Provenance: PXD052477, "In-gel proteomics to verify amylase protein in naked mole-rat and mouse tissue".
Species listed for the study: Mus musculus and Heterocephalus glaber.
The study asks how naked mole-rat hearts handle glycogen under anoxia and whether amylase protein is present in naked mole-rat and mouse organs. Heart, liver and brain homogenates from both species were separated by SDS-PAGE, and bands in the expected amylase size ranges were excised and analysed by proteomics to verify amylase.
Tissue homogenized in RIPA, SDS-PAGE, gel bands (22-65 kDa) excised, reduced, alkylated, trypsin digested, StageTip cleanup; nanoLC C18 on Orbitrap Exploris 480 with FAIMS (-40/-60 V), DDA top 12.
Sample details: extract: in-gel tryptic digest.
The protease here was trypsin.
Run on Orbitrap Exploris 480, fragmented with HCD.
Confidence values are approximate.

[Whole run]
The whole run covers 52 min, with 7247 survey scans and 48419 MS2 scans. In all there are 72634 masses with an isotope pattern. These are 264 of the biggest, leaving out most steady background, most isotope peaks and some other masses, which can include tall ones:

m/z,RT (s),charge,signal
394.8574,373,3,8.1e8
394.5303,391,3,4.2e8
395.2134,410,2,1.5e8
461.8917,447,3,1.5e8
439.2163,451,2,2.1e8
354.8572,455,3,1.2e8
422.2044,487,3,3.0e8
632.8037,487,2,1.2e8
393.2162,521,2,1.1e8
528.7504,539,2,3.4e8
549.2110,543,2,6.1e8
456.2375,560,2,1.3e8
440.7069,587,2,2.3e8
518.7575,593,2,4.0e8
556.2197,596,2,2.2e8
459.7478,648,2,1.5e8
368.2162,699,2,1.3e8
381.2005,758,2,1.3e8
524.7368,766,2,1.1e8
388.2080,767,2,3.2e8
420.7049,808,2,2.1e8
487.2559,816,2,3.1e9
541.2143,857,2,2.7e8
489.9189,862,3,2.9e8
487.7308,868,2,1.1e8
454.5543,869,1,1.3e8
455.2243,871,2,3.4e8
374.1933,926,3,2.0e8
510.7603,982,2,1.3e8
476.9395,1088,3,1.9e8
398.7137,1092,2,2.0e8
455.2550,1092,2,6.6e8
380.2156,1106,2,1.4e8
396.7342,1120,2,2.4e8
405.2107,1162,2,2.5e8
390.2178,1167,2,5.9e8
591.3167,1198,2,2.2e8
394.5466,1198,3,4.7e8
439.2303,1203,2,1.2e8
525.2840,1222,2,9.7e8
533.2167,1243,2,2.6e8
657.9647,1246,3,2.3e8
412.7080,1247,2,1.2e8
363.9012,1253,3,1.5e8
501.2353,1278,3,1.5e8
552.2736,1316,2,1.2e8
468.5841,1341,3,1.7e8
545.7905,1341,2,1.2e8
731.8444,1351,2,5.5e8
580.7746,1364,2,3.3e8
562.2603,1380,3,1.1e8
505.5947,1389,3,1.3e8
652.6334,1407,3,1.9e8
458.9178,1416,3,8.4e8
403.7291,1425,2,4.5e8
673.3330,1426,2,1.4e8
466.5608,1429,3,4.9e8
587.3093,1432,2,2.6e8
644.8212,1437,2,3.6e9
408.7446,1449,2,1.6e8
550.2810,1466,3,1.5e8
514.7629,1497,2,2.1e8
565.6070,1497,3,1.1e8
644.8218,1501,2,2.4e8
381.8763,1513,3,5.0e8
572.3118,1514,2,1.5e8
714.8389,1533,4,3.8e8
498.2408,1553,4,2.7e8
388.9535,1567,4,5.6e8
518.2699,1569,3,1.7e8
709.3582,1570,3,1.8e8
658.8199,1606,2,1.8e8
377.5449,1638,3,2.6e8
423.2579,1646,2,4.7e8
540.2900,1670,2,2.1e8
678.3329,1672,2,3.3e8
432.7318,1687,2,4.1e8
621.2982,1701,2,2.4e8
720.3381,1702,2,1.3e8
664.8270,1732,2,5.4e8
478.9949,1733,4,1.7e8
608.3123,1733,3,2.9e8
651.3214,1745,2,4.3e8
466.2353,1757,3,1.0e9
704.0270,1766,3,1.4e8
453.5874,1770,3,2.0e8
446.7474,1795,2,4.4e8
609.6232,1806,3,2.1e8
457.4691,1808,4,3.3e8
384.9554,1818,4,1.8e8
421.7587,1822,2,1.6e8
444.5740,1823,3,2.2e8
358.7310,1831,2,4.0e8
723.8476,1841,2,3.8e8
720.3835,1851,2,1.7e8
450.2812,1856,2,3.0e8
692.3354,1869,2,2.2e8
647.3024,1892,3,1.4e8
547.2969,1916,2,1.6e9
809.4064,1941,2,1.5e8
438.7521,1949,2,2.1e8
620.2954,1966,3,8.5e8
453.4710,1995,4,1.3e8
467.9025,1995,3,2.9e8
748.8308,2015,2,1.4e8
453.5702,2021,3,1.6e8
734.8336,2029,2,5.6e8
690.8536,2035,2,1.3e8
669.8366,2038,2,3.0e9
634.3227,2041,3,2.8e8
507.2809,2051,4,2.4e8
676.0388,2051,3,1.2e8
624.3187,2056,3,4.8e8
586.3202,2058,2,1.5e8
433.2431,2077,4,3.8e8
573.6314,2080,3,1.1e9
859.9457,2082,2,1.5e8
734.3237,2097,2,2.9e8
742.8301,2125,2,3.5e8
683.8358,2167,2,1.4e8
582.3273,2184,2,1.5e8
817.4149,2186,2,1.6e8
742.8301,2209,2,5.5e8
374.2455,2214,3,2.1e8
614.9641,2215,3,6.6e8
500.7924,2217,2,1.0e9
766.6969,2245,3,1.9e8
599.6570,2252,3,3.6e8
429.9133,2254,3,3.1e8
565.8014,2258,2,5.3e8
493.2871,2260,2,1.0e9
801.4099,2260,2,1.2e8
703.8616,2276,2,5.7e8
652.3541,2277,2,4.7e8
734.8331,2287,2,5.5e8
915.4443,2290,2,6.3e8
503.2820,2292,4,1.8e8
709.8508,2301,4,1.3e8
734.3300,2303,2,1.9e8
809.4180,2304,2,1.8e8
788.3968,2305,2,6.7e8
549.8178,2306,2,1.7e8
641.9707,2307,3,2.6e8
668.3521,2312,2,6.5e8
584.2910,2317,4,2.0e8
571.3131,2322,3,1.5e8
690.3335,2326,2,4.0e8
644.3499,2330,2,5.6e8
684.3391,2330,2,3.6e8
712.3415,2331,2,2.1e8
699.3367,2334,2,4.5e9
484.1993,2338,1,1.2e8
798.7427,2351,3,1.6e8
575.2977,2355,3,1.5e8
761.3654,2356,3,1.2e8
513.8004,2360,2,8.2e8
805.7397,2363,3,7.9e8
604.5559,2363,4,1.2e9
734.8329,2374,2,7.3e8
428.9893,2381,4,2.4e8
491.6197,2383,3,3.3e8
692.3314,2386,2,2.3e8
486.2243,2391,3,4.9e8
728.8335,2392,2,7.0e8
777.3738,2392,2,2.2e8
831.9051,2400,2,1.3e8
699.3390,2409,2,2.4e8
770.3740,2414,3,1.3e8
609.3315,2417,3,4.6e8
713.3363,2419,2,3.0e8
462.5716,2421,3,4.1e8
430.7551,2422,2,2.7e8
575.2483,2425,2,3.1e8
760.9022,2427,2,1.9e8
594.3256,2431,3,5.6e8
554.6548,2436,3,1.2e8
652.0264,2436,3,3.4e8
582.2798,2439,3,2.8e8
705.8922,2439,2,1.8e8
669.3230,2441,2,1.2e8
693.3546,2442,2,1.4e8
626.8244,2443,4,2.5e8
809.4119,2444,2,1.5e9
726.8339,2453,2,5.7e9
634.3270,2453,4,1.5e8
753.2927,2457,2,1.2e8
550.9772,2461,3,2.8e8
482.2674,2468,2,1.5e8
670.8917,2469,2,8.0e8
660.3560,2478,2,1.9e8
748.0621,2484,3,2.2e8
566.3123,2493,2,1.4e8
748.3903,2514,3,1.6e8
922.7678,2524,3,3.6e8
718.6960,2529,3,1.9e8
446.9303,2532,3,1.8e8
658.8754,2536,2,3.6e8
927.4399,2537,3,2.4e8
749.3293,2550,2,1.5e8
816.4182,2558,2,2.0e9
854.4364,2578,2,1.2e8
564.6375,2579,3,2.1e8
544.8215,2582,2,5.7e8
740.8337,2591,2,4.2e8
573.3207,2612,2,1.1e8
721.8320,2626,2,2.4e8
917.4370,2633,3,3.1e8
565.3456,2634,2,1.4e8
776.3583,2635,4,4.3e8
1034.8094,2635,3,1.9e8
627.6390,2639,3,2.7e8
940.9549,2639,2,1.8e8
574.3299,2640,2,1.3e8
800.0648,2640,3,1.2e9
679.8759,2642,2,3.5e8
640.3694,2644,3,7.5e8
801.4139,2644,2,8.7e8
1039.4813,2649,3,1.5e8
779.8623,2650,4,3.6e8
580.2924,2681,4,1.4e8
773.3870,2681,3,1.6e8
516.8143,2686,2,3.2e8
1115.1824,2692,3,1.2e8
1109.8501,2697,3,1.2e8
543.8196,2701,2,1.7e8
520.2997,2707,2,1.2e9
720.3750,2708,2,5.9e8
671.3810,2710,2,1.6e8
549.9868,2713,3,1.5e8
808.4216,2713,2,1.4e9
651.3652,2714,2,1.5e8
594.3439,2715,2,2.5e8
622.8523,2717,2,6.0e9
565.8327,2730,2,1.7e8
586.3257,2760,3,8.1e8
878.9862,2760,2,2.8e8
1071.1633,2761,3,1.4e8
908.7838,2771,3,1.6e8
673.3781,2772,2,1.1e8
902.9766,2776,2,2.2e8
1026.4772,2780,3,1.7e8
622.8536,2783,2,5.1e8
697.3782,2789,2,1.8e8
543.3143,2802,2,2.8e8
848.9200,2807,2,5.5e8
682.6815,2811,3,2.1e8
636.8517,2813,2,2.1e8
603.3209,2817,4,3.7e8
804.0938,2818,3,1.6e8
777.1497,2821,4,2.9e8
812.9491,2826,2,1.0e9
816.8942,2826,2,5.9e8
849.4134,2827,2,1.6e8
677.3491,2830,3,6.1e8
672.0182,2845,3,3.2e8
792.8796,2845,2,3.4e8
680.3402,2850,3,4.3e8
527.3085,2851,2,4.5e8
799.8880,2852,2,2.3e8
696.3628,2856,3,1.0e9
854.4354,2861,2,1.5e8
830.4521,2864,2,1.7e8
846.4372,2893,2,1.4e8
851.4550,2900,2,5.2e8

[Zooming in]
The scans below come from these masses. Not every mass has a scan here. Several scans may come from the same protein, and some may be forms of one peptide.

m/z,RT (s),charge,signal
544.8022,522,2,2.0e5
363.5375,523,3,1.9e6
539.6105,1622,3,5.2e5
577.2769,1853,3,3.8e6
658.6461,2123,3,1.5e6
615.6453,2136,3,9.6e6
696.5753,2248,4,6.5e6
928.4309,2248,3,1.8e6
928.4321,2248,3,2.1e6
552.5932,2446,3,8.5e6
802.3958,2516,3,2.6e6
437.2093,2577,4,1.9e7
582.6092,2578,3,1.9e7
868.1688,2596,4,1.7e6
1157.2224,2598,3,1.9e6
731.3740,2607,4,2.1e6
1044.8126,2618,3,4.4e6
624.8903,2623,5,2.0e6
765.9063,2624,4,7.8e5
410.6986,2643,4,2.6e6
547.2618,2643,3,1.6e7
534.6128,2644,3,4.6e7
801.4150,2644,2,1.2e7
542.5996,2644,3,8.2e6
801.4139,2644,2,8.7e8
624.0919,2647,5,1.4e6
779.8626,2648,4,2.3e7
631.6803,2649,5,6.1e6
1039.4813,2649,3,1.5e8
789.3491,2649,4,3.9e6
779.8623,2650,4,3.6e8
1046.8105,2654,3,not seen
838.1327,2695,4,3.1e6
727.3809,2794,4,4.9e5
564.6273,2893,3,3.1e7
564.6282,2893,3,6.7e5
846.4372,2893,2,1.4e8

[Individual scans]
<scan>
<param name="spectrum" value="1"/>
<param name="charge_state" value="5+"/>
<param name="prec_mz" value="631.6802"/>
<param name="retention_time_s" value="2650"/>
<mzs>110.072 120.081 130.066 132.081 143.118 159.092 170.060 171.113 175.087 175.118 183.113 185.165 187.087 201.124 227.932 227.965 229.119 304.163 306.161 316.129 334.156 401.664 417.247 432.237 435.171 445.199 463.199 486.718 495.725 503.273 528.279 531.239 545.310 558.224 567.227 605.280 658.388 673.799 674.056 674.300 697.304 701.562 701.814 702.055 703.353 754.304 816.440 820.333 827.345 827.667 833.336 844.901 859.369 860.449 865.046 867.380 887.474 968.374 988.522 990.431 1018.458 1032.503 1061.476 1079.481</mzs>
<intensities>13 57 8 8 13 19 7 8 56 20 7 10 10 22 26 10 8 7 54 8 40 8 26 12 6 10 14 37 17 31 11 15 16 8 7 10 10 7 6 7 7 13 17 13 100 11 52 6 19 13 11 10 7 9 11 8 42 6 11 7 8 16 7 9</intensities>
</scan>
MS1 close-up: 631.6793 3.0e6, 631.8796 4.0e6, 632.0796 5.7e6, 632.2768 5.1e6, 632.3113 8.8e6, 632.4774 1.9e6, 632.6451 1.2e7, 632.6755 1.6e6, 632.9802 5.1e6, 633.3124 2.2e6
ID: FWEVISDEHGIDPTGTYHGDSDLQLER and a calcium ion in place of two protons (+37.947 Da), position not fixed by the fragments
Posterior probability: 0.90
Alternative assignments: none found
From: Tubulin beta-4B chain (Tubb4b, P68372, Mus musculus) (or a close relative)
Ions assigned: {"imm H": 110.07, "imm F": 120.08, "imm W": 159.09, "y1": 175.12, "y2": 304.16, "a2": 306.16, "b2": 334.16, "y3": 417.25, "b3": 463.20, "y4-NH3": 528.28, "y4": 545.31, "y5": 658.39, "y22+++": 827.35, "y15++": 844.90, "y7": 860.45, "y23+++": 865.05, "y9": 1032.50}

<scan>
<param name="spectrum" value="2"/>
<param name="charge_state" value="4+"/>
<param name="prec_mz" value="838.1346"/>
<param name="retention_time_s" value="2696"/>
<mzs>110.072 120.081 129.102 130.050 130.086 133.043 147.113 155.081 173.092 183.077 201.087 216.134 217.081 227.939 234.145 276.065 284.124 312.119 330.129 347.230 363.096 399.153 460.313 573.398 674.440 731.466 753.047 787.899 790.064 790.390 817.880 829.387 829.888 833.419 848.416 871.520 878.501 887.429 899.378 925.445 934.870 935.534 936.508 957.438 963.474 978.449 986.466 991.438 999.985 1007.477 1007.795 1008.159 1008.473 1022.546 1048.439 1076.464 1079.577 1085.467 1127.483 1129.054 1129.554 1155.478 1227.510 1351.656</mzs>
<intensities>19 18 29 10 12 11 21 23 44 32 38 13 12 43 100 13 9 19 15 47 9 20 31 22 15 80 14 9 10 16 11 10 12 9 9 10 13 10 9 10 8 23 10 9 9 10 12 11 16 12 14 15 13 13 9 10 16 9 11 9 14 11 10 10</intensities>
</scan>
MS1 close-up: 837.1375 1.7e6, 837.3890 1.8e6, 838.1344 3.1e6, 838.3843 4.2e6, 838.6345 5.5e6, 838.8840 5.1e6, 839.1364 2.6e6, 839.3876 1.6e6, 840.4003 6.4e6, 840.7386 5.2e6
ID: no reliable match

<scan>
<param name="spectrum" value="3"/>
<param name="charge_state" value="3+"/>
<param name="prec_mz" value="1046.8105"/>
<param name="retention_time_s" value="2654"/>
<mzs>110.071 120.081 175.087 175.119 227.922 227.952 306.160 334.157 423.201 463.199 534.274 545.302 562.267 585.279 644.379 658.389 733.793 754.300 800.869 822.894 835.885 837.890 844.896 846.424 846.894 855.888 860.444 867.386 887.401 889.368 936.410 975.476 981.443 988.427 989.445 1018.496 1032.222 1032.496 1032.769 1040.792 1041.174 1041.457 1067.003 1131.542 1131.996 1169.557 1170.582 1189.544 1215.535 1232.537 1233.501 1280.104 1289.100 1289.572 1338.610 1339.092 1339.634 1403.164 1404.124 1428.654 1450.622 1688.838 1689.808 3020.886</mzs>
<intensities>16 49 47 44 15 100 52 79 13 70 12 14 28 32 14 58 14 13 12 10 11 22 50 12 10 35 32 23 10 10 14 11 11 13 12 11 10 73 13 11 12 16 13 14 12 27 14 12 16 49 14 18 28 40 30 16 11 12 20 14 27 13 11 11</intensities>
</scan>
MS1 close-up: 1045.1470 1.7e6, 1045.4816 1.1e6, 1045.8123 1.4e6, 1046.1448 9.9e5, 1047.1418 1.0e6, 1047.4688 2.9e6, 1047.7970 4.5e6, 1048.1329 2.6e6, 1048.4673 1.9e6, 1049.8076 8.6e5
ID: FWEVISDEHGIDPTGTYHGDSDLQLER and a sodium ion in place of a proton (+21.982 Da), position not fixed by the fragments
Posterior probability: 0.40
Alternative assignments: none found
From: Tubulin beta-4B chain (Tubb4b, P68372, Mus musculus) (or a close relative), if the peptide is right
Ions assigned: {"imm H": 110.07, "imm F": 120.08, "y1": 175.12, "a2": 306.16, "b2": 334.16, "internal HGID": 423.20, "b3": 463.20, "a4": 534.27, "y4": 545.30, "b4": 562.27, "y10++": 585.28, "y5": 658.39, "y15-H2O++": 835.89, "y15++": 844.90, "y7": 860.44, "y8": 975.48, "y9": 1032.50, "precursor-H2O+++": 1040.79, "y10": 1169.56, "y22++": 1232.54, "y24++": 1338.61, "b12": 1450.62}

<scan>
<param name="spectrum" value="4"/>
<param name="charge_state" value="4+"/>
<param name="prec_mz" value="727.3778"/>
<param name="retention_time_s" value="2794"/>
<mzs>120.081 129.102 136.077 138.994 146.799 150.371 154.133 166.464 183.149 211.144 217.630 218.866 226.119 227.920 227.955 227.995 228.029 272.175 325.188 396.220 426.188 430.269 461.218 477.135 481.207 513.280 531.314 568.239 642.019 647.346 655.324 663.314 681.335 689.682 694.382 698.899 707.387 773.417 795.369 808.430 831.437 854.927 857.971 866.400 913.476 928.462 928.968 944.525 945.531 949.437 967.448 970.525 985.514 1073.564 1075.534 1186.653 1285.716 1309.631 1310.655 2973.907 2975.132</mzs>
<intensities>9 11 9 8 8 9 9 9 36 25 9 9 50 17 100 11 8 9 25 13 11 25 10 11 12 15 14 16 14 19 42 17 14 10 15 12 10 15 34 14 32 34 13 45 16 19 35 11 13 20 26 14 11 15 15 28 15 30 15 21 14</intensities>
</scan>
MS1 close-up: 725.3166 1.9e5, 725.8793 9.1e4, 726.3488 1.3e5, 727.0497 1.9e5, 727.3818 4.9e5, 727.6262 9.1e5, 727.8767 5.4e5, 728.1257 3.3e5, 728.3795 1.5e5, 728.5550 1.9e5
ID: VDHESLNATPQVAMQVLEIHYTPSVK
Posterior probability: 0.99
Alternative assignments: none found
From: Cell adhesion molecule 2 (Cadm2, Q8BLQ9, Mus musculus)
Ions assigned: {"y1-H2O": 129.10, "imm Y": 136.08, "internal PQV": 325.19, "y10+++": 396.22, "y4": 430.27, "b4": 481.21, "y5": 531.31, "b5": 568.24, "y17+++": 647.35, "internal PQVAMQ": 655.32, "b6-H2O": 663.31, "y6": 694.38, "y12++": 707.39, "b7": 795.37, "y14++": 808.43, "y7": 831.44, "y15++": 857.97, "b8": 866.40, "y16-NH3++": 913.48, "y8": 944.53, "b9-H2O": 949.44, "b9": 967.45, "y17++": 970.53, "y9": 1073.56, "y10": 1186.65, "y11": 1285.72}

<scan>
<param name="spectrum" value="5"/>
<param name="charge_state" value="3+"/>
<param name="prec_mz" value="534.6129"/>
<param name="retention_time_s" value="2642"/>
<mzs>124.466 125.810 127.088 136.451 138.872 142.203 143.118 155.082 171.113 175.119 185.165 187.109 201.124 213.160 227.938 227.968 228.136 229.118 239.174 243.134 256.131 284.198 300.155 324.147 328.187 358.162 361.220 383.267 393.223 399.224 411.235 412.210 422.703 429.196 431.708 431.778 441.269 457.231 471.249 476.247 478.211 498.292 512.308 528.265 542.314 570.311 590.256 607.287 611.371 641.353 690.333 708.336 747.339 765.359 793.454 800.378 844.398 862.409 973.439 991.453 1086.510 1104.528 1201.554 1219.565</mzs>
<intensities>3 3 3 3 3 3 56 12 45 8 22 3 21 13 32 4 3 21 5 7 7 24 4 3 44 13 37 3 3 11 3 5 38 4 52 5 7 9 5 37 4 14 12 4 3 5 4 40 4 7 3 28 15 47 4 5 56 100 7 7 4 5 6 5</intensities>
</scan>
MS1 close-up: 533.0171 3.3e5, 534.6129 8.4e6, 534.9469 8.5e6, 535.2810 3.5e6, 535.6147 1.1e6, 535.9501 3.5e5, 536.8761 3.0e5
ID: AVLVDLEPGTMDSVR
Posterior probability: 0.99
Alternative assignments: none found
From: Tubulin beta-4B chain (Tubb4b, P68372, Mus musculus) (or a close relative)
Ions assigned: {"internal PG-CO": 127.09, "a2": 143.12, "internal PG": 155.08, "b2": 171.11, "y1": 175.12, "internal VL-CO": 185.17, "internal SV": 187.11, "internal DL-CO": 201.12, "internal VL": 213.16, "internal DL": 229.12, "internal LE": 243.13, "internal PGT": 256.13, "b3": 284.20, "internal LVD": 328.19, "internal DLE": 358.16, "y3": 361.22, "b4": 383.27, "y8-H2O++": 422.70, "y8++": 431.71, "internal LVDL": 441.27, "internal VDLE": 457.23, "y4": 476.25, "b5": 498.29, "y5-NH3": 590.26, "y5": 607.29, "b6": 611.37, "y6": 708.34, "y7-H2O": 747.34, "y7": 765.36, "y8-H2O": 844.40, "y8": 862.41, "y9-H2O": 973.44, "y9": 991.45, "y10": 1104.53, "y11-H2O": 1201.55, "y11": 1219.57}

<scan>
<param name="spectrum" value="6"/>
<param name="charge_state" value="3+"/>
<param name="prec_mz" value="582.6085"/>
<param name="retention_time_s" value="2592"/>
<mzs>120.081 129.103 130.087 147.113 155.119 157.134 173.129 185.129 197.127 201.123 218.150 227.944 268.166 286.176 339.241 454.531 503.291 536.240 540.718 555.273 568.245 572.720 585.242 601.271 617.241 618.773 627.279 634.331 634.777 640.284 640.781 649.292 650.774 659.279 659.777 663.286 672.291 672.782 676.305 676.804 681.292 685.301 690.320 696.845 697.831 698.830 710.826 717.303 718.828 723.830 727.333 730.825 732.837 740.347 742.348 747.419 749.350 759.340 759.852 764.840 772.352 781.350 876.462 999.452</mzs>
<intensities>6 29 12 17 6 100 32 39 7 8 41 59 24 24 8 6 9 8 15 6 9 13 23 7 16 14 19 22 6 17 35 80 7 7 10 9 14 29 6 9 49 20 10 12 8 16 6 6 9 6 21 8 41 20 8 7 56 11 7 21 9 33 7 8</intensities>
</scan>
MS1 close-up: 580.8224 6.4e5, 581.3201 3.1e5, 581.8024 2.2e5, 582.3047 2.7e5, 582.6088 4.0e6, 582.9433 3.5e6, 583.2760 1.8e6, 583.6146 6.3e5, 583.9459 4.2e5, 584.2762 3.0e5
ID: ALTVPELTQQM[Oxidation]FDAK and a calcium ion in place of two protons (+37.947 Da), position not fixed by the fragments
Posterior probability: 0.90
Alternative assignments: none found
From: Tubulin beta-4B chain (Tubb4b, P68372, Mus musculus) (or a close relative)
Ions assigned: {"imm F": 120.08, "y1-H2O": 129.10, "y1-NH3": 130.09, "y1": 147.11, "a2": 157.13, "b2": 185.13, "internal VP": 197.13, "y2-NH3": 201.12, "y2": 218.15, "b3-H2O": 268.17, "b3": 286.18, "y5": 627.28, "b6": 649.29, "y11-H2O++": 672.29, "y11-NH3++": 672.78, "y11++": 681.29, "y12-CH4SO++": 698.83, "y12++": 730.83, "y13-CH4SO++": 749.35, "y13-H2O++": 772.35, "y13++": 781.35}

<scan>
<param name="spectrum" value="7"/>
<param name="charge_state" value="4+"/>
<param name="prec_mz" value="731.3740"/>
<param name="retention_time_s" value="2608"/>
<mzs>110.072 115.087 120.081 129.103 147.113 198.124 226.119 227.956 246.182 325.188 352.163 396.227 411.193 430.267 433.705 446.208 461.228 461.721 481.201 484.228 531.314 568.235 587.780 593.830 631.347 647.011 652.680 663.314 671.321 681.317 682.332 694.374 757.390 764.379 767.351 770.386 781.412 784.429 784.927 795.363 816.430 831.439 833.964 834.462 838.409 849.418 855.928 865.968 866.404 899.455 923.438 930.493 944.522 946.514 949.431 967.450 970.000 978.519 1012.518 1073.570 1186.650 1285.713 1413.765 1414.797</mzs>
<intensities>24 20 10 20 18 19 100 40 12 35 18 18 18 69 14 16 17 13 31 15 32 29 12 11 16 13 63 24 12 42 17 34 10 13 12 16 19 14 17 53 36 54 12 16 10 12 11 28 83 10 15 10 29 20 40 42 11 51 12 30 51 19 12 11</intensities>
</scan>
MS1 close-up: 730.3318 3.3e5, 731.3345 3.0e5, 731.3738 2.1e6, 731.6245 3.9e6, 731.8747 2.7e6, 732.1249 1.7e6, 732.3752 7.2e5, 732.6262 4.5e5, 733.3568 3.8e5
Compared with scan 4, the neutral mass is about 15.98 Da heavier. Shared peaks include that scan's y5, y6, y7, y8, y9, y10, y10+++ and y11. Moved by the same mass, divided by the ion's charge: that scan's y14++ to 816.43, y15++ to 865.97, y17++ to 978.52, y17+++ to 652.68.
ID: VDHESLNATPQVAM[Oxidation]QVLEIHYTPSVK
Posterior probability: 0.99
Alternative assignments: none found
From: Cell adhesion molecule 2 (Cadm2, Q8BLQ9, Mus musculus)
Ions assigned: {"imm H": 110.07, "y1-H2O": 129.10, "y1": 147.11, "internal PQ-CO": 198.12, "internal PQ": 226.12, "y2": 246.18, "internal PQV": 325.19, "b3": 352.16, "y10+++": 396.23, "y4": 430.27, "b8++": 433.71, "internal QVAM[Oxidation]": 446.21, "b4": 481.20, "b9++": 484.23, "y5": 531.31, "b5": 568.24, "b11-H2O++": 587.78, "y10++": 593.83, "y17+++": 652.68, "b6-H2O": 663.31, "internal PQVAM[Oxidation]Q": 671.32, "b6": 681.32, "y6": 694.37, "y14-CH4SO++": 784.43, "y14-CH4SO++ 13C": 784.93, "b7": 795.36, "y14++": 816.43, "y7": 831.44, "y15-CH4SO++": 833.96, "y15-CH4SO++ 13C": 834.46, "a8": 838.41, "y15++": 865.97, "b8": 866.40, "y8": 944.52, "y17-CH4SO++": 946.51, "b9-H2O": 949.43, "b9": 967.45, "y17-NH3++": 970.00, "y17++": 978.52, "y9": 1073.57, "y10": 1186.65, "y11": 1285.71, "y12": 1413.77}

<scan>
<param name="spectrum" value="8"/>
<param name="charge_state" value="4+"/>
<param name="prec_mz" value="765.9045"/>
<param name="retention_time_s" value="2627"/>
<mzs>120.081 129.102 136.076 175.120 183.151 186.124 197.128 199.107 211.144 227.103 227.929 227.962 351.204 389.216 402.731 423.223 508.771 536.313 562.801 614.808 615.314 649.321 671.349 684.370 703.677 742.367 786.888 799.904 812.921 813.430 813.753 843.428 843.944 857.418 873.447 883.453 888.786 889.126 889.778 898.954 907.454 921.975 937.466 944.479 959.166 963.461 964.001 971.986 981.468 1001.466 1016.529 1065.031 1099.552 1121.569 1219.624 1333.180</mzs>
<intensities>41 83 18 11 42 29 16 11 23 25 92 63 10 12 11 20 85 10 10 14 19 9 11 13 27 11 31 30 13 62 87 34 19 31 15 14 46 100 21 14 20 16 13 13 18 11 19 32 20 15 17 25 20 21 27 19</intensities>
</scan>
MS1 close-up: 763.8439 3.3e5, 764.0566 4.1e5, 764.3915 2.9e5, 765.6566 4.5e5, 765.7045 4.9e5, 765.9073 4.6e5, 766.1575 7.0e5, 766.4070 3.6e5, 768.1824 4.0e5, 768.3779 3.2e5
ID: GKPLPEPVLWTKDGAELPDPDRMVVSGR as its M+1 isotope
Posterior probability: 0.90
Alternative assignments: none found
From: Cell adhesion molecule 2 (Cadm2, Q8BLQ9, Mus musculus)
Ions assigned: {"y1": 175.12, "b2": 186.12, "b7-H2O++": 351.20, "y7++": 402.73, "internal PEPV": 423.22, "y9++": 508.77, "internal PEPVL": 536.31, "y11++": 614.81, "y11++ 13C": 615.31, "y12++": 671.35, "y15++": 799.90, "y22+++": 813.43, "y16++": 857.42, "y24+++": 888.79, "y24+++ 13C": 889.13, "y18-NH3++": 963.46, "y18++": 971.99, "y9": 1016.53, "y19++": 1065.03, "y20++": 1121.57, "y22++": 1219.62}

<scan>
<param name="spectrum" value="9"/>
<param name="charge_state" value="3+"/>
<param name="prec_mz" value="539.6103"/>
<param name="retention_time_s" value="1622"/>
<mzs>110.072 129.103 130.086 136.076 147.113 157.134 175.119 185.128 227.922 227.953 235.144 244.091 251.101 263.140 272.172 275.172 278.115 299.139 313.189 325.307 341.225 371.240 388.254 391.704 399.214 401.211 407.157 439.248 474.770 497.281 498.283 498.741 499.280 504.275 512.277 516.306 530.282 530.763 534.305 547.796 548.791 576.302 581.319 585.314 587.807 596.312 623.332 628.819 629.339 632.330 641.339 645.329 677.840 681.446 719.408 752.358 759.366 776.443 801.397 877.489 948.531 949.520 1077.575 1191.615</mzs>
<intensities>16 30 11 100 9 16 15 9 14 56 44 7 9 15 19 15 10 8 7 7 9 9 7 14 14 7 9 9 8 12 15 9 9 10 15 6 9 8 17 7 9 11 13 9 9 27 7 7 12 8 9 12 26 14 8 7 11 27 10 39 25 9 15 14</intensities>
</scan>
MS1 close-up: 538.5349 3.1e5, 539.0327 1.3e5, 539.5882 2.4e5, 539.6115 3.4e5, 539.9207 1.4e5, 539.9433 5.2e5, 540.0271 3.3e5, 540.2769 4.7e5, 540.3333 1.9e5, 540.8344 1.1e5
ID: VYYNEATGGKYVPR
Posterior probability: 0.99
Alternative assignments: none found
From: Tubulin beta-4B chain (Tubb4b, P68372, Mus musculus) (or a close relative)
Ions assigned: {"imm Y": 136.08, "y1": 175.12, "a2": 235.14, "b2": 263.14, "y2": 272.17, "internal YN": 278.12, "y3": 371.24, "internal YNE": 407.16, "y8++": 439.25, "y9++": 474.77, "y10-H2O++": 530.28, "y4": 534.31, "y11++": 596.31, "y12++": 677.84, "y13++": 759.37, "y7": 776.44, "y8": 877.49, "y9": 948.53, "y10": 1077.58, "y11": 1191.62}

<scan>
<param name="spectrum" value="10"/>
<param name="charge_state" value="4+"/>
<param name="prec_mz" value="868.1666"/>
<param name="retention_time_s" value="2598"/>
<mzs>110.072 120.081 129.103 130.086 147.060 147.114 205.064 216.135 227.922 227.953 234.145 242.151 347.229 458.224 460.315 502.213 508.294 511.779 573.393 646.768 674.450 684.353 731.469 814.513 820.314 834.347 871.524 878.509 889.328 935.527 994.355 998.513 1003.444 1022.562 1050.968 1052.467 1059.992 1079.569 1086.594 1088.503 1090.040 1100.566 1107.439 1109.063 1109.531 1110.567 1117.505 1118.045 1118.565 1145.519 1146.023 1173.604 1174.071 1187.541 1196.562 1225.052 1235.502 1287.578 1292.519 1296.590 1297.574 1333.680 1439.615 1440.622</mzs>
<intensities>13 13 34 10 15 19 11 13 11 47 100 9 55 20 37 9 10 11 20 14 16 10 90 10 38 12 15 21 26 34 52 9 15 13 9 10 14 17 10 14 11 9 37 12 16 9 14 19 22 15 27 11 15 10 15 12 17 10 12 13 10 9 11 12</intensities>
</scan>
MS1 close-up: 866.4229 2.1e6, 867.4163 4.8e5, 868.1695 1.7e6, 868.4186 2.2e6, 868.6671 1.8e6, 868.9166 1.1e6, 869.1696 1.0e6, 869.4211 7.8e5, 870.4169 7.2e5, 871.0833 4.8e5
ID: KEAESC[Carbamidomethyl]DC[Propionamide]LQGFQLTHSLGGGTGSGM[Oxidation]GTLLISK
Posterior probability: 0.90
Alternative assignments: none found
From: Tubulin beta-4B chain (Tubb4b, P68372, Mus musculus) (or a close relative)
Ions assigned: {"imm H": 110.07, "imm F": 120.08, "y1-H2O": 129.10, "y1-NH3": 130.09, "y1": 147.11, "internal GM[Oxidation]": 205.06, "y2-H2O": 216.14, "y2": 234.15, "internal LQ": 242.15, "y3": 347.23, "b4": 458.22, "y4": 460.32, "y10++": 511.78, "y5": 573.39, "b11++": 646.77, "y6": 674.45, "y7": 731.47, "b7": 820.31, "y9-CH4SO": 871.52, "y8": 878.51, "y9": 935.53, "b8": 994.36, "b17++": 1003.44, "y10": 1022.56, "b18-H2O++": 1050.97, "b18++": 1059.99, "y11": 1079.57, "b19++": 1088.50, "b9": 1107.44, "y23-H2O++": 1109.06, "b21++": 1145.52, "b21++ 13C": 1146.02, "y24-NH3++": 1173.60, "b22-NH3++": 1187.54, "b10": 1235.50, "b25-H2O++": 1287.58, "b11": 1292.52, "b25++": 1296.59, "y15-H2O": 1333.68, "b12": 1439.62, "b28-NH3++": 1440.62}

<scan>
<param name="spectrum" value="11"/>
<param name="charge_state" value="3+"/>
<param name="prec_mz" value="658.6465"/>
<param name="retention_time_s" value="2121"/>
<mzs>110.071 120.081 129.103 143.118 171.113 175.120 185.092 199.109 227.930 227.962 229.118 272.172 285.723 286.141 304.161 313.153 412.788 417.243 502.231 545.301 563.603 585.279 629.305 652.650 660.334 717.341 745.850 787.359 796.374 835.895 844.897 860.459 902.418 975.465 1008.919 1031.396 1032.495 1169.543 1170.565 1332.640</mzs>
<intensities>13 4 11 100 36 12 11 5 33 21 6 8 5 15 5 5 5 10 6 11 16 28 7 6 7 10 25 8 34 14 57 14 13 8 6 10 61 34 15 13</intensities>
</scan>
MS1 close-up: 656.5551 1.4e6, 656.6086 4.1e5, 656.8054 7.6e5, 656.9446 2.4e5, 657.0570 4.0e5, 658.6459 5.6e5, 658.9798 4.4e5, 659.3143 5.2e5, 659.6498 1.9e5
Compared with scan 1, the neutral mass is about 1180.45 Da lighter. The peaks in common include that scan's y1, y2, y3, y4, y7, y9 and y15++.
ID: GIDPTGTYHGDSDLQLER
Posterior probability: 0.99
Alternative assignments: none found
From: Tubulin beta-4B chain (Tubb4b, P68372, Mus musculus) (or a close relative)
Ions assigned: {"imm H": 110.07, "a2": 143.12, "b2": 171.11, "y1": 175.12, "internal PT": 199.11, "internal ID": 229.12, "b3": 286.14, "y2": 304.16, "y3": 417.24, "y4": 545.30, "y15+++": 563.60, "y10++": 585.28, "precursor-H2O+++": 652.65, "y12++": 717.34, "y13++": 745.85, "b8-H2O": 787.36, "y14++": 796.37, "b16++": 835.90, "y15++": 844.90, "y7": 860.46, "y16++": 902.42, "y8": 975.47, "y9": 1032.50, "y10": 1169.54, "y11": 1332.64}

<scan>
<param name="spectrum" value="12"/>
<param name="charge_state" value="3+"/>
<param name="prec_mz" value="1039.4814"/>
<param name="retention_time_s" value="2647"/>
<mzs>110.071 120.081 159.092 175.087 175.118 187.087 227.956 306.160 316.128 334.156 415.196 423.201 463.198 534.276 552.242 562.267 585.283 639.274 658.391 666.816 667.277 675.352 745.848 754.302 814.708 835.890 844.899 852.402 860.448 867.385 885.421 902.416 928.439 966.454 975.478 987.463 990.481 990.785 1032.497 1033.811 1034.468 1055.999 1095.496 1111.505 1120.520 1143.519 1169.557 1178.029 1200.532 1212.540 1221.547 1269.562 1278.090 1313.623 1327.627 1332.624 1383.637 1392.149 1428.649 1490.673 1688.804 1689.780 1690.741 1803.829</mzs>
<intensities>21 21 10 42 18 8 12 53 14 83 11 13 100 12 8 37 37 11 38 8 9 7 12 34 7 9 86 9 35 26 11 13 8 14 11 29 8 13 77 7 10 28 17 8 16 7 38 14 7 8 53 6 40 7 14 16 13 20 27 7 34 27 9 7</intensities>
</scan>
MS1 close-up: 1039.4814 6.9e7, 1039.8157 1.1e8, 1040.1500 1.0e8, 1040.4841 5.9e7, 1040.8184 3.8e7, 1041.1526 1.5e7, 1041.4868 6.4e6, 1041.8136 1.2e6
Relative to scan 1, this peptide measures about 37.94 Da lighter. Shared peaks include scan 1's b2, b3, y1, y5, y7, y9 and y15++.
ID: FWEVISDEHGIDPTGTYHGDSDLQLER
Posterior probability: 0.99
Alternative assignments: none found
From: Tubulin beta-4B chain (Tubb4b, P68372, Mus musculus) (or a close relative)
Ions assigned: {"imm H": 110.07, "imm F": 120.08, "imm W": 159.09, "y1": 175.12, "a2": 306.16, "internal WE": 316.13, "b2": 334.16, "internal WEV": 415.20, "internal HGID": 423.20, "b3": 463.20, "a4": 534.28, "b4": 562.27, "y10++": 585.28, "y5": 658.39, "y11++": 666.82, "b5": 675.35, "y13++": 745.85, "y15-H2O++": 835.89, "y15++": 844.90, "y7": 860.45, "y24+++": 885.42, "y16++": 902.42, "y25+++": 928.44, "y8": 975.48, "y18++": 987.46, "y9": 1032.50, "precursor-NH3+++": 1033.81, "y19++": 1056.00, "y20-H2O++": 1111.51, "y20++": 1120.52, "b9": 1143.52, "y10": 1169.56, "y21++": 1178.03, "b10": 1200.53, "y22-H2O++": 1212.54, "y22++": 1221.55, "y23++": 1278.09, "b11": 1313.62, "y24++": 1327.63, "y11": 1332.62, "y25-NH3++": 1383.64, "y25++": 1392.15, "b12": 1428.65, "y15": 1688.80, "y16": 1803.83}

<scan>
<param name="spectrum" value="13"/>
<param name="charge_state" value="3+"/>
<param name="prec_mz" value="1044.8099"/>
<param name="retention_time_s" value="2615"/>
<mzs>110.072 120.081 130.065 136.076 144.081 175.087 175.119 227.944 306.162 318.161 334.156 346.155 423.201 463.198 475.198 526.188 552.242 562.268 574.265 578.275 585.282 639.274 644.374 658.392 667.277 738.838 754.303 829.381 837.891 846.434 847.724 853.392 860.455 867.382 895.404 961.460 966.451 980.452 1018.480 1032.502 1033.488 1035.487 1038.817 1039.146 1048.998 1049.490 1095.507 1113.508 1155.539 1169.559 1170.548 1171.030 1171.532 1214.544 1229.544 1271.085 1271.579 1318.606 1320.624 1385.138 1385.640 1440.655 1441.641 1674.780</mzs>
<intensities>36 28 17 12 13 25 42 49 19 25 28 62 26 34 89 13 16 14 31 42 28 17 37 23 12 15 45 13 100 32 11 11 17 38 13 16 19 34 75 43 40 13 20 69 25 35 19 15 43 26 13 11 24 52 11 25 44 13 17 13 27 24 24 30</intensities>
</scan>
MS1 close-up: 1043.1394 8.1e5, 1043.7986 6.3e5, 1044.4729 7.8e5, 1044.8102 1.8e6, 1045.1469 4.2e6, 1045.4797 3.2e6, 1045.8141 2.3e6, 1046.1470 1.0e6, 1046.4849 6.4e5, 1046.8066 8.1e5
ID: FWEVISDEH[Oxidation]GIDPTGTYHGDSDLQLER
Posterior probability: 0.20
Alternative assignments: FWEVISDEHGIDP[Oxidation]TGTYHGDSDLQLER (0.15)
From: Tubulin beta-4B chain (Tubb4b, P68372, Mus musculus) (or a close relative), if the peptide is right
Ions assigned for the first candidate: {"imm H": 110.07, "imm F": 120.08, "imm Y": 136.08, "y1": 175.12, "a2": 306.16, "b2": 334.16, "b3": 463.20, "b4": 562.27, "y10++": 585.28, "y5": 658.39, "y7": 860.46, "y9": 1032.50, "precursor-H2O+++": 1038.82, "precursor-NH3+++": 1039.15, "y10": 1169.56, "y22++": 1229.54}

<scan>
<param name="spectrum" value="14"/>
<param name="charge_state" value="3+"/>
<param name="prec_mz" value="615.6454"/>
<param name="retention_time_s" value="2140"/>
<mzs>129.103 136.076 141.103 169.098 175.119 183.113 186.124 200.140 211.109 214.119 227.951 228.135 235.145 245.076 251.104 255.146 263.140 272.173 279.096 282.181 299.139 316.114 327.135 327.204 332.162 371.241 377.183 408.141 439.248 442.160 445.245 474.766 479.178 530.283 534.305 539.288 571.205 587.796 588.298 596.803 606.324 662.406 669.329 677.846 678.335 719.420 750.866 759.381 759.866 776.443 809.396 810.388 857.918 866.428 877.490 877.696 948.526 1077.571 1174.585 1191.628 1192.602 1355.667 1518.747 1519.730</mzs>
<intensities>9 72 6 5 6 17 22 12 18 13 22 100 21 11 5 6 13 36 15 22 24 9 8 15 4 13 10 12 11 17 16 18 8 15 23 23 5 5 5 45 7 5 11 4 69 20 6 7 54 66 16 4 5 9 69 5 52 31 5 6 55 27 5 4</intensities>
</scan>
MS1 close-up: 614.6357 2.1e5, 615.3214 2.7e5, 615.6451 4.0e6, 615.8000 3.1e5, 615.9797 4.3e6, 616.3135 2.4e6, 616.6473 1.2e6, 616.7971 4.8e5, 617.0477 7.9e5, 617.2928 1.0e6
Relative to scan 9, the neutral mass is about 228.11 Da heavier. The peaks in common include scan 9's y3, y4, y7, y8, y8++, y9, y9++ and y10.
ID: INVYYN[Deamidated]EATGGKYVPR
Posterior probability: 0.99
Alternative assignments: none found
From: Tubulin beta-4B chain (Tubb4b, P68372, Mus musculus)
Ions assigned: {"imm Y": 136.08, "y1": 175.12, "y3++": 186.12, "a2": 200.14, "b2-NH3": 211.11, "internal NV": 214.12, "b2": 228.14, "internal VY-CO": 235.15, "internal N[Deamidated]E": 245.08, "internal YN[Deamidated]-CO": 251.10, "y2-NH3": 255.15, "internal VY": 263.14, "y2": 272.17, "internal YN[Deamidated]": 279.10, "internal YY-CO": 299.14, "internal N[Deamidated]EA": 316.11, "internal YY": 327.14, "b3": 327.20, "y3": 371.24, "internal NVY": 377.18, "internal YN[Deamidated]E": 408.14, "y8++": 439.25, "internal YYN[Deamidated]": 442.16, "y9++": 474.77, "internal YN[Deamidated]EA": 479.18, "y10-H2O++": 530.28, "y4": 534.31, "y10++": 539.29, "internal YYN[Deamidated]E": 571.21, "y11-H2O++": 587.80, "y11-H2O++ 13C": 588.30, "y11++": 596.80, "y5": 662.41, "y12-H2O++": 669.33, "y12++": 678.34, "y6": 719.42, "y13-H2O++": 750.87, "y13++": 759.87, "y7": 776.44, "y14++": 809.40, "y15-NH3++": 857.92, "y15++": 866.43, "y8": 877.49, "y9": 948.53, "y10": 1077.57, "y11-H2O": 1174.59, "y11": 1192.60, "y12": 1355.67}

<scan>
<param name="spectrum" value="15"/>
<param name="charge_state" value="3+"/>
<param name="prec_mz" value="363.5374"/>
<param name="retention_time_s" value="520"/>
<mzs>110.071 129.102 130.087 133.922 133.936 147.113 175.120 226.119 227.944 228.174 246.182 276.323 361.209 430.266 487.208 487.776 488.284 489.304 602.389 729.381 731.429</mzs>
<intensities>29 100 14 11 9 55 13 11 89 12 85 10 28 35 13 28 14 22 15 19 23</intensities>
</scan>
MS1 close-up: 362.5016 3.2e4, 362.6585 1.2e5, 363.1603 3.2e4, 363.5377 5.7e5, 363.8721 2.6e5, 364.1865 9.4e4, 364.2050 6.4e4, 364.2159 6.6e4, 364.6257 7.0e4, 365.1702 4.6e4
ID: NDKEIKDVK
Posterior probability: 0.99
Alternative assignments: none found
From: Cell adhesion molecule 2 (Cadm2, Q8BLQ9, Mus musculus)
Ions assigned: {"y1-H2O": 129.10, "y1-NH3": 130.09, "y1": 147.11, "y2": 246.18, "y3": 361.21, "y7++": 430.27, "y8++": 487.78, "y4": 489.30, "y5": 602.39, "y6": 731.43}

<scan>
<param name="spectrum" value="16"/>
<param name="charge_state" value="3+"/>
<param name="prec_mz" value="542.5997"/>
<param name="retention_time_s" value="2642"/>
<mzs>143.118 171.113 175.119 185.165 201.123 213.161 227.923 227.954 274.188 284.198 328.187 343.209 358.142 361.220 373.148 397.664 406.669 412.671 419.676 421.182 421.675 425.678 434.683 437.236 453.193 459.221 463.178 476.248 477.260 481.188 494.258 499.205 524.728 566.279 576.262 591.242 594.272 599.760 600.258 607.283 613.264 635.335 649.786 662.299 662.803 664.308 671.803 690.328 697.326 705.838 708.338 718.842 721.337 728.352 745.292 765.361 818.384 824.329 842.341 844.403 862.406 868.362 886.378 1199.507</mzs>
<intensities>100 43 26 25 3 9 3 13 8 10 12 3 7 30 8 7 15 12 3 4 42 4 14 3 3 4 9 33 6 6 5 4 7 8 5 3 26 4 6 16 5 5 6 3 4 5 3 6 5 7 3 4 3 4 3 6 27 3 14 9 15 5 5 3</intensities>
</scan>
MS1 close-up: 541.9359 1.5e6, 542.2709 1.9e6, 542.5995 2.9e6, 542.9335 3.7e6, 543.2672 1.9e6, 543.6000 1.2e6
Compared with scan 5, this peptide measures about 23.96 Da heavier. The peaks in common include scan 5's b3, y1, y3, y4, y5, y6, y7 and y8. Moved by the same mass: that scan's b6 to 635.34.
ID: AVLVDLEPGTMDSVR plus an aluminium ion in place of three protons (+23.958 Da), site not determined
Posterior probability: 0.90
Alternative assignments: none found
From: Tubulin beta-4B chain (Tubb4b, P68372, Mus musculus) (or a close relative)
Ions assigned: {"a2": 143.12, "b2": 171.11, "y1": 175.12, "internal VL-CO": 185.17, "internal VL": 213.16, "y2": 274.19, "b3": 284.20, "y3-H2O": 343.21, "y3": 361.22, "y4-NH3": 459.22, "y4": 476.25, "internal VD[Cation:Al]LE": 481.19, "y5": 607.28, "y11-H2O++": 613.26, "b6": 635.34, "y12++": 671.80, "y6-H2O": 690.33, "y6": 708.34, "y7": 765.36, "y8-H2O": 844.40, "y8": 862.41}

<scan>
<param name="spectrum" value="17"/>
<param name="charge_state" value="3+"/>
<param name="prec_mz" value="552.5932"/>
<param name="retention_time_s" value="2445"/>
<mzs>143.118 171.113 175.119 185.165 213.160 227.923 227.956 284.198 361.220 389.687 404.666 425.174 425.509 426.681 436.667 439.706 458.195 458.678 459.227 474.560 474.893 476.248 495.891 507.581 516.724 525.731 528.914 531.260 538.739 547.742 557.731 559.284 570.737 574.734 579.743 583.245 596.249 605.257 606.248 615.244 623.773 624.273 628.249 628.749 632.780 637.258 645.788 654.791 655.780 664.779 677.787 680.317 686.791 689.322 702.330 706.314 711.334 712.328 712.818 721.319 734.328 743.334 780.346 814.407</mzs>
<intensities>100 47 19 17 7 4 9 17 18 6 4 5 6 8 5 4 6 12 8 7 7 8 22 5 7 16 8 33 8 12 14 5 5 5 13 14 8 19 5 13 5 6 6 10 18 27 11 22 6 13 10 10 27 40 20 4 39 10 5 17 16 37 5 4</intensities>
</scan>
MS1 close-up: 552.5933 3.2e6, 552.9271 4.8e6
Relative to scan 5, this peptide measures about 53.94 Da heavier. Shared peaks include that scan's b2, b3, y1, y3 and y4.
ID: AVLVDLEPGTM[Oxidation]DSVR with a calcium ion in place of two protons (+37.947 Da) (unlocalised)
Posterior probability: 0.80
Alternative assignments: AVLVDLEP[Oxidation]GTMDSVR with a calcium ion in place of two protons (+37.947 Da); the site is not settled (0.05)
From: Tubulin beta-4B chain (Tubb4b, P68372, Mus musculus) (or a close relative)
Ions assigned for the first candidate: {"a2": 143.12, "b2": 171.11, "y1": 175.12, "internal VL-CO": 185.17, "internal VL": 213.16, "b3": 284.20, "y3": 361.22, "y8++": 439.71, "y12+++": 458.20, "y4": 476.25, "y13+++": 495.89, "y14+++": 528.91, "precursor-CH4SO+++": 531.26, "y5-CH4SO": 559.28, "y11-CH4SO++": 605.26, "y11-H2O++": 628.25, "y11-NH3++": 628.75, "y11++": 637.26, "y12-CH4SO++": 654.79, "y12-H2O++": 677.79, "y12++": 686.79, "y6-H2O": 706.31, "y13-CH4SO++": 711.33, "y13-H2O++": 734.33, "y13++": 743.33, "y8-CH4SO": 814.41}

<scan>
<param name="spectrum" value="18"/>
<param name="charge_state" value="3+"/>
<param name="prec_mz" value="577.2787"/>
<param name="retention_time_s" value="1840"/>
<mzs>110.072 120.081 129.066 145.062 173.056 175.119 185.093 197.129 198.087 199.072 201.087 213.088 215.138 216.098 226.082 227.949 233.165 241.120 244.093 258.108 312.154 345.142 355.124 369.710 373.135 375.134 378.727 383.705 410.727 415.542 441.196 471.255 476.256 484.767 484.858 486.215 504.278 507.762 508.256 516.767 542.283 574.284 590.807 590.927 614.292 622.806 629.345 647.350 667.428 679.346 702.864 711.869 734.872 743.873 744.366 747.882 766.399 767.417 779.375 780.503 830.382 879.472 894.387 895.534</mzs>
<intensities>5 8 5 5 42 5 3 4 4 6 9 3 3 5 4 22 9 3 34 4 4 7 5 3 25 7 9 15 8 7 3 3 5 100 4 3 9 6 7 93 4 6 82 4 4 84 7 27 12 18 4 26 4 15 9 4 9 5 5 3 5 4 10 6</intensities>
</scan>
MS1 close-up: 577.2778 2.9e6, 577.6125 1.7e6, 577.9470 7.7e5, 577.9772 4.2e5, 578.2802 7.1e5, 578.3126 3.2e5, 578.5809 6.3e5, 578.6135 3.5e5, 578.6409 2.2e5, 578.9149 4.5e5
ID: DGAELPDPDRM[Oxidation]VVSGR
Posterior probability: 0.99
Alternative assignments: none found
From: Cell adhesion molecule 2 (Cadm2, Q8BLQ9, Mus musculus)
Ions assigned: {"internal GA": 129.07, "a2": 145.06, "b2": 173.06, "y1": 175.12, "internal PD-CO": 185.09, "internal AE": 201.09, "internal PD": 213.09, "a3": 216.10, "b3-H2O": 226.08, "b3": 244.09, "internal GAE": 258.11, "a4": 345.14, "b4-H2O": 355.12, "b4": 373.14, "y7-CH4SO++": 378.73, "y7++": 410.73, "y9-CH4SO++": 484.77, "b5": 486.22, "y9-H2O++": 507.76, "y9-NH3++": 508.26, "y9++": 516.77, "y10-CH4SO++": 542.28, "y10++": 574.28, "y11-CH4SO++": 590.81, "y11-NH3++": 614.29, "y11++": 622.81, "y12-CH4SO++": 647.35, "y12++": 679.35, "y13-CH4SO++": 711.87, "y13-H2O++": 734.87, "y13++": 743.87}

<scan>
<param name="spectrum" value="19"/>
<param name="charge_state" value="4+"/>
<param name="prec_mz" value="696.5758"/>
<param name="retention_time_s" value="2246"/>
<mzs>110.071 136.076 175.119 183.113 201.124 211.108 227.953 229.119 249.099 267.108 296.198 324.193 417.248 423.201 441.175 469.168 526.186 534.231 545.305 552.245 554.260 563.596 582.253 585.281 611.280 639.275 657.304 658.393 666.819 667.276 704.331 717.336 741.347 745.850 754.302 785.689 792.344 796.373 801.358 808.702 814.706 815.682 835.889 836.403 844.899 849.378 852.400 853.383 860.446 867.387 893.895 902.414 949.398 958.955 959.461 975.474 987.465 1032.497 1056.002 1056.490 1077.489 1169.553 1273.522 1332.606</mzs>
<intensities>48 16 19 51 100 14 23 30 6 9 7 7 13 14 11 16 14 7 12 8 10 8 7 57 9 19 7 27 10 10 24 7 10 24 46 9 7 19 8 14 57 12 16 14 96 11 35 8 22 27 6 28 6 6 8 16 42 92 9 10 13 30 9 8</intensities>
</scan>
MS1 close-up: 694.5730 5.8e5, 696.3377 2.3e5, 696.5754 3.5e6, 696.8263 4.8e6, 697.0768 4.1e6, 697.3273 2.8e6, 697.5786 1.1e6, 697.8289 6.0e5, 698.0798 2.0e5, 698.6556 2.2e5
Against scan 12, the neutral mass is about 333.15 Da lighter. The peaks in common include scan 12's y10++, y11, y11++, y13++, y15++, y16++, y18++ and y19++. Moved by the same mass: scan 12's b4 to 229.12 (b2 here), b10 to 867.39 (b8 here).
ID: EVISDEHGIDPTGTYHGDSDLQLER
Posterior probability: 0.99
Alternative assignments: none found
From: Tubulin beta-4B chain (Tubb4b, P68372, Mus musculus) (or a close relative)
Ions assigned: {"imm H": 110.07, "imm Y": 136.08, "y1": 175.12, "a2": 201.12, "b2-H2O": 211.11, "b2": 229.12, "internal EH-H2O": 249.10, "internal EH": 267.11, "b3-H2O": 324.19, "y3": 417.25, "internal HGID": 423.20, "internal SDEH": 469.17, "y4": 545.31, "y15+++": 563.60, "y10++": 585.28, "y22++++": 611.28, "internal PTGTYH": 657.30, "y5": 658.39, "y11++": 666.82, "y19+++": 704.33, "y12++": 717.34, "y13++": 745.85, "y21+++": 785.69, "b7-H2O": 792.34, "y14++": 796.37, "y22+++": 814.71, "y15-H2O++": 835.89, "y15++": 844.90, "b8-H2O": 849.38, "y23+++": 852.40, "y7": 860.45, "b8": 867.39, "y16-NH3++": 893.90, "y16++": 902.41, "y17++": 958.96, "y17++ 13C": 959.46, "y8": 975.47, "y18++": 987.47, "y9": 1032.50, "y19++": 1056.00, "b10-H2O": 1077.49, "y10": 1169.55, "y11": 1332.61}

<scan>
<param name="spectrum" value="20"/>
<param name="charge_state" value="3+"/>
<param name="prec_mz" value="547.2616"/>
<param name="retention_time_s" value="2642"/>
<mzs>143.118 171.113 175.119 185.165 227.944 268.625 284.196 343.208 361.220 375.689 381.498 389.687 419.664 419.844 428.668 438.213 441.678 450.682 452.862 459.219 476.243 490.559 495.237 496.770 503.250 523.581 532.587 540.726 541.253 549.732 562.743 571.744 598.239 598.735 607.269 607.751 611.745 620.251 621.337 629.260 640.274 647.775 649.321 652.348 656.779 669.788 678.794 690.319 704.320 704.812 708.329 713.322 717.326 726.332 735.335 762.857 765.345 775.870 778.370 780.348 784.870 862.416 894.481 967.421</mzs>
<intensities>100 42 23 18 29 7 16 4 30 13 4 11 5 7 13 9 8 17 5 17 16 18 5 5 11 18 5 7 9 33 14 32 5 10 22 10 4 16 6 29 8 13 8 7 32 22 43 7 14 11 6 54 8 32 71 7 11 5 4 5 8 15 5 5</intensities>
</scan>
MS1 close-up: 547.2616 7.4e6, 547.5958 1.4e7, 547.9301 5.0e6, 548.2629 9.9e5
Against scan 5, the neutral mass is about 37.95 Da heavier. The peaks in common include scan 5's b2, b3, y1, y3, y4, y6, y7 and y8. Moved by the same mass: that scan's b6 to 649.32.
ID: AVLVDLEPGTMDSVR and a calcium ion in place of two protons (+37.947 Da), position not fixed by the fragments
Posterior probability: 0.90
Alternative assignments: none found
From: Tubulin beta-4B chain (Tubb4b, P68372, Mus musculus) (or a close relative)
Ions assigned: {"a2": 143.12, "b2": 171.11, "y1": 175.12, "b3": 284.20, "y3-H2O": 343.21, "y3": 361.22, "y12+++": 452.86, "y4-NH3": 459.22, "y4": 476.24, "y13+++": 490.56, "y14+++": 523.58, "precursor-H2O+++": 541.25, "y11-H2O++": 620.25, "y11++": 629.26, "b6": 649.32, "y12-H2O++": 669.79, "y12++": 678.79, "y6-H2O": 690.32, "y6": 708.33, "y13-H2O++": 726.33, "y13++": 735.34, "y7": 765.35, "y14-H2O++": 775.87, "b7": 778.37, "y14++": 784.87, "y8": 862.42}

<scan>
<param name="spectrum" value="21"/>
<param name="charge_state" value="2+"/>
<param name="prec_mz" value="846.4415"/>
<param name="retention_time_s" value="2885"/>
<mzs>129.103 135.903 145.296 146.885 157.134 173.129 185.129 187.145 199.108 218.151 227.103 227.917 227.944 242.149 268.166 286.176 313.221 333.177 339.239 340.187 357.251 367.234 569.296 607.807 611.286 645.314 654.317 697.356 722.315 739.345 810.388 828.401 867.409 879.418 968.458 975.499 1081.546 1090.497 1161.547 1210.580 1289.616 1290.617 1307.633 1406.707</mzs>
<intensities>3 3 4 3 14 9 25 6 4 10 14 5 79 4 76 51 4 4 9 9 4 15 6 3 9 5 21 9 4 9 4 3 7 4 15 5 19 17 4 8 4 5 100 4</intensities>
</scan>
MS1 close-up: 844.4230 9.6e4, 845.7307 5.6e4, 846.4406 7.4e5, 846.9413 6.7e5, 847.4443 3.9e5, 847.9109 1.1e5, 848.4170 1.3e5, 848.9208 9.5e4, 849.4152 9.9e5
Compared with scan 6, this peptide measures about 53.94 Da lighter. Shared peaks include that scan's b2, b3 and y2. Moved by the same mass, divided by the ion's charge: that scan's y11++ to 654.32.
ID: ALTVPELTQQMFDAK
Posterior probability: 0.99
Alternative assignments: none found
From: Tubulin beta-4B chain (Tubb4b, P68372, Mus musculus) (or a close relative)
Ions assigned: {"y1-H2O": 129.10, "a2": 157.13, "b2": 185.13, "internal PE-CO": 199.11, "y2": 218.15, "internal PE": 227.10, "b3-H2O": 268.17, "b3": 286.18, "y3": 333.18, "internal PEL": 340.19, "b4-H2O": 367.23, "internal PELTQ": 569.30, "y5": 611.29, "y11-H2O++": 645.31, "y11++": 654.32, "internal PELTQQ": 697.36, "y6-NH3": 722.32, "y6": 739.35, "y7": 867.41, "y8": 968.46, "y9": 1081.55, "y10": 1210.58, "y11-H2O": 1289.62, "y11-NH3": 1290.62, "y11": 1307.63, "y12": 1406.71}

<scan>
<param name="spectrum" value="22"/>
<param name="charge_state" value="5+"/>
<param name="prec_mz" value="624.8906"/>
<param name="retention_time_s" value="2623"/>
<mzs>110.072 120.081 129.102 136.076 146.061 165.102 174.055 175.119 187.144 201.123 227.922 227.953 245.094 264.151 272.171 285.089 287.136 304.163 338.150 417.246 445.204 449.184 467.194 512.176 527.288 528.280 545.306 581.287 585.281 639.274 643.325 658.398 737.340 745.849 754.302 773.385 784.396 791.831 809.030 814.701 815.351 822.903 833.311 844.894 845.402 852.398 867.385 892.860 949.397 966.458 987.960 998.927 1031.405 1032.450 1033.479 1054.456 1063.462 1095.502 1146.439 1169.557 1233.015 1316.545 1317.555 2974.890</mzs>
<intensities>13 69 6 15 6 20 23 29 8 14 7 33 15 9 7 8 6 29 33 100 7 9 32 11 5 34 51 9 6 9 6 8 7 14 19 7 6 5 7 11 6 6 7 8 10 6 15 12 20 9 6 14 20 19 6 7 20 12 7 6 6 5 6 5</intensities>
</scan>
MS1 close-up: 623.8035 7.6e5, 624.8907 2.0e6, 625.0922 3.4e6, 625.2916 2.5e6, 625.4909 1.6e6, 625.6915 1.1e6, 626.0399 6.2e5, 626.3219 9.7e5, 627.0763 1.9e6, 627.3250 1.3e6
ID: FW[Trp->Kynurenin]EVISDEHGIDPTGTYHGDSDLQLER
Posterior probability: 0.40
Alternative assignments: none found
From: Tubulin beta-4B chain (Tubb4b, P68372, Mus musculus) (or a close relative), if the peptide is right
Ions assigned: {"imm H": 110.07, "imm F": 120.08, "imm Y": 136.08, "y1": 175.12, "internal IS": 201.12, "y4-H2O++": 264.15, "y2-NH3": 287.14, "y2": 304.16, "b2": 338.15, "y3": 417.25, "b3-H2O": 449.18, "b3": 467.19, "y4-NH3": 528.28, "y4": 545.31, "y10++": 585.28, "y13-NH3++": 737.34, "y13++": 745.85, "y22+++": 814.70, "y15++": 844.89, "y15++ 13C": 845.40, "y23+++": 852.40, "y10": 1169.56}

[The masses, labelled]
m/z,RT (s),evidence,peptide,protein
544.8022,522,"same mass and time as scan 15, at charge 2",NDKEIKDVK,Cadm2
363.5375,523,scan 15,NDKEIKDVK,Cadm2
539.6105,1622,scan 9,VYYNEATGGKYVPR,Tubb4b (or a close relative)
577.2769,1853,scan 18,DGAELPDPDRM[Oxidation]VVSGR,Cadm2
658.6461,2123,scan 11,GIDPTGTYHGDSDLQLER,Tubb4b (or a close relative)
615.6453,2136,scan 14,INVYYN[Deamidated]EATGGKYVPR,Tubb4b
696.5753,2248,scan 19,EVISDEHGIDPTGTYHGDSDLQLER,Tubb4b (or a close relative)
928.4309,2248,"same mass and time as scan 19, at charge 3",EVISDEHGIDPTGTYHGDSDLQLER,Tubb4b (or a close relative)
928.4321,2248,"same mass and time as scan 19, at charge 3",EVISDEHGIDPTGTYHGDSDLQLER,Tubb4b (or a close relative)
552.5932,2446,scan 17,"AVLVDLEPGTM[Oxidation]DSVR, carrying a calcium ion in place of two protons (+37.947 Da) at an undetermined site (site uncertain)",Tubb4b (or a close relative)
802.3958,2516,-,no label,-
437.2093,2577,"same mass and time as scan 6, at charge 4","ALTVPELTQQM[Oxidation]FDAK and a calcium ion in place of two protons (+37.947 Da), position not fixed by the fragments",Tubb4b (or a close relative)
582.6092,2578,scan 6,ALTVPELTQQM[Oxidation]FDAK with a calcium ion in place of two protons (+37.947 Da) (unlocalised),Tubb4b (or a close relative)
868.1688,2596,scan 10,KEAESC[Carbamidomethyl]DC[Propionamide]LQGFQLTHSLGGGTGSGM[Oxidation]GTLLISK,Tubb4b (or a close relative)
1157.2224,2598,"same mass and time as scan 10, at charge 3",KEAESC[Carbamidomethyl]DC[Propionamide]LQGFQLTHSLGGGTGSGM[Oxidation]GTLLISK,Tubb4b (or a close relative)
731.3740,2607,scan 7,VDHESLNATPQVAM[Oxidation]QVLEIHYTPSVK,Cadm2
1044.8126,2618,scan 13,FWEVISDEH[Oxidation]GIDPTGTYHGDSDLQLER (only a guess),"Tubb4b (or a close relative), if the peptide is right"
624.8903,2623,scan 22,FW[Trp->Kynurenin]EVISDEHGIDPTGTYHGDSDLQLER (only a guess),"Tubb4b (or a close relative), if the peptide is right"
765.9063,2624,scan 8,GKPLPEPVLWTKDGAELPDPDRMVVSGR as its M+1 isotope,Cadm2
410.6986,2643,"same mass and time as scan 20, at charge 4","AVLVDLEPGTMDSVR and a calcium ion in place of two protons (+37.947 Da), position not fixed by the fragments",Tubb4b (or a close relative)
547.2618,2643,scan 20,"AVLVDLEPGTMDSVR and a calcium ion in place of two protons (+37.947 Da), position not fixed by the fragments",Tubb4b (or a close relative)
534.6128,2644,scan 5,AVLVDLEPGTMDSVR,Tubb4b (or a close relative)
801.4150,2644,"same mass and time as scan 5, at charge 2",AVLVDLEPGTMDSVR,Tubb4b (or a close relative)
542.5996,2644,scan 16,AVLVDLEPGTMDSVR with an aluminium ion in place of three protons (+23.958 Da); the site is not settled,Tubb4b (or a close relative)
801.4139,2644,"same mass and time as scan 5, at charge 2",AVLVDLEPGTMDSVR,Tubb4b (or a close relative)
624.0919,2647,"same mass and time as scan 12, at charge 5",FWEVISDEHGIDPTGTYHGDSDLQLER,Tubb4b (or a close relative)
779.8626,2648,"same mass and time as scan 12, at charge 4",FWEVISDEHGIDPTGTYHGDSDLQLER,Tubb4b (or a close relative)
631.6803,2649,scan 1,"FWEVISDEHGIDPTGTYHGDSDLQLER and a calcium ion in place of two protons (+37.947 Da), position not fixed by the fragments",Tubb4b (or a close relative)
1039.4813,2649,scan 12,FWEVISDEHGIDPTGTYHGDSDLQLER,Tubb4b (or a close relative)
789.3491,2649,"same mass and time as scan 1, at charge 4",FWEVISDEHGIDPTGTYHGDSDLQLER with a calcium ion in place of two protons (+37.947 Da) (unlocalised),Tubb4b (or a close relative)
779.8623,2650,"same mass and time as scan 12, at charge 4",FWEVISDEHGIDPTGTYHGDSDLQLER,Tubb4b (or a close relative)
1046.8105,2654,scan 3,"FWEVISDEHGIDPTGTYHGDSDLQLER, carrying a sodium ion in place of a proton (+21.982 Da) at an undetermined site (only a guess)","Tubb4b (or a close relative), if the peptide is right"
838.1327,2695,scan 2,no label,-
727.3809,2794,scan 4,VDHESLNATPQVAMQVLEIHYTPSVK,Cadm2
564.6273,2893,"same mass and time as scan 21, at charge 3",ALTVPELTQQMFDAK,Tubb4b (or a close relative)
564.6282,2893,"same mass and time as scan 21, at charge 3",ALTVPELTQQMFDAK,Tubb4b (or a close relative)
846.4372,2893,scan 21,ALTVPELTQQMFDAK,Tubb4b (or a close relative)

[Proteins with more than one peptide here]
- Scans 1, 5, 6, 9, 10, 11, 12, 14, 16, 17, 19, 20 and 21: 8 peptides of Tubulin beta-4B chain (Tubb4b, P68372, Mus musculus). These scans cover residues 20-77, 122-154 and 283-297 of its 445 residues. 7 of the peptides could also come from a close relative. Scans 3, 13 and 22 may belong here too.
- Scans 4, 7, 8, 15 and 18: 4 peptides of Cell adhesion molecule 2 (Cadm2, Q8BLQ9, Mus musculus). These scans cover residues 162-170, 205-230 and 252-279 of its 435 residues.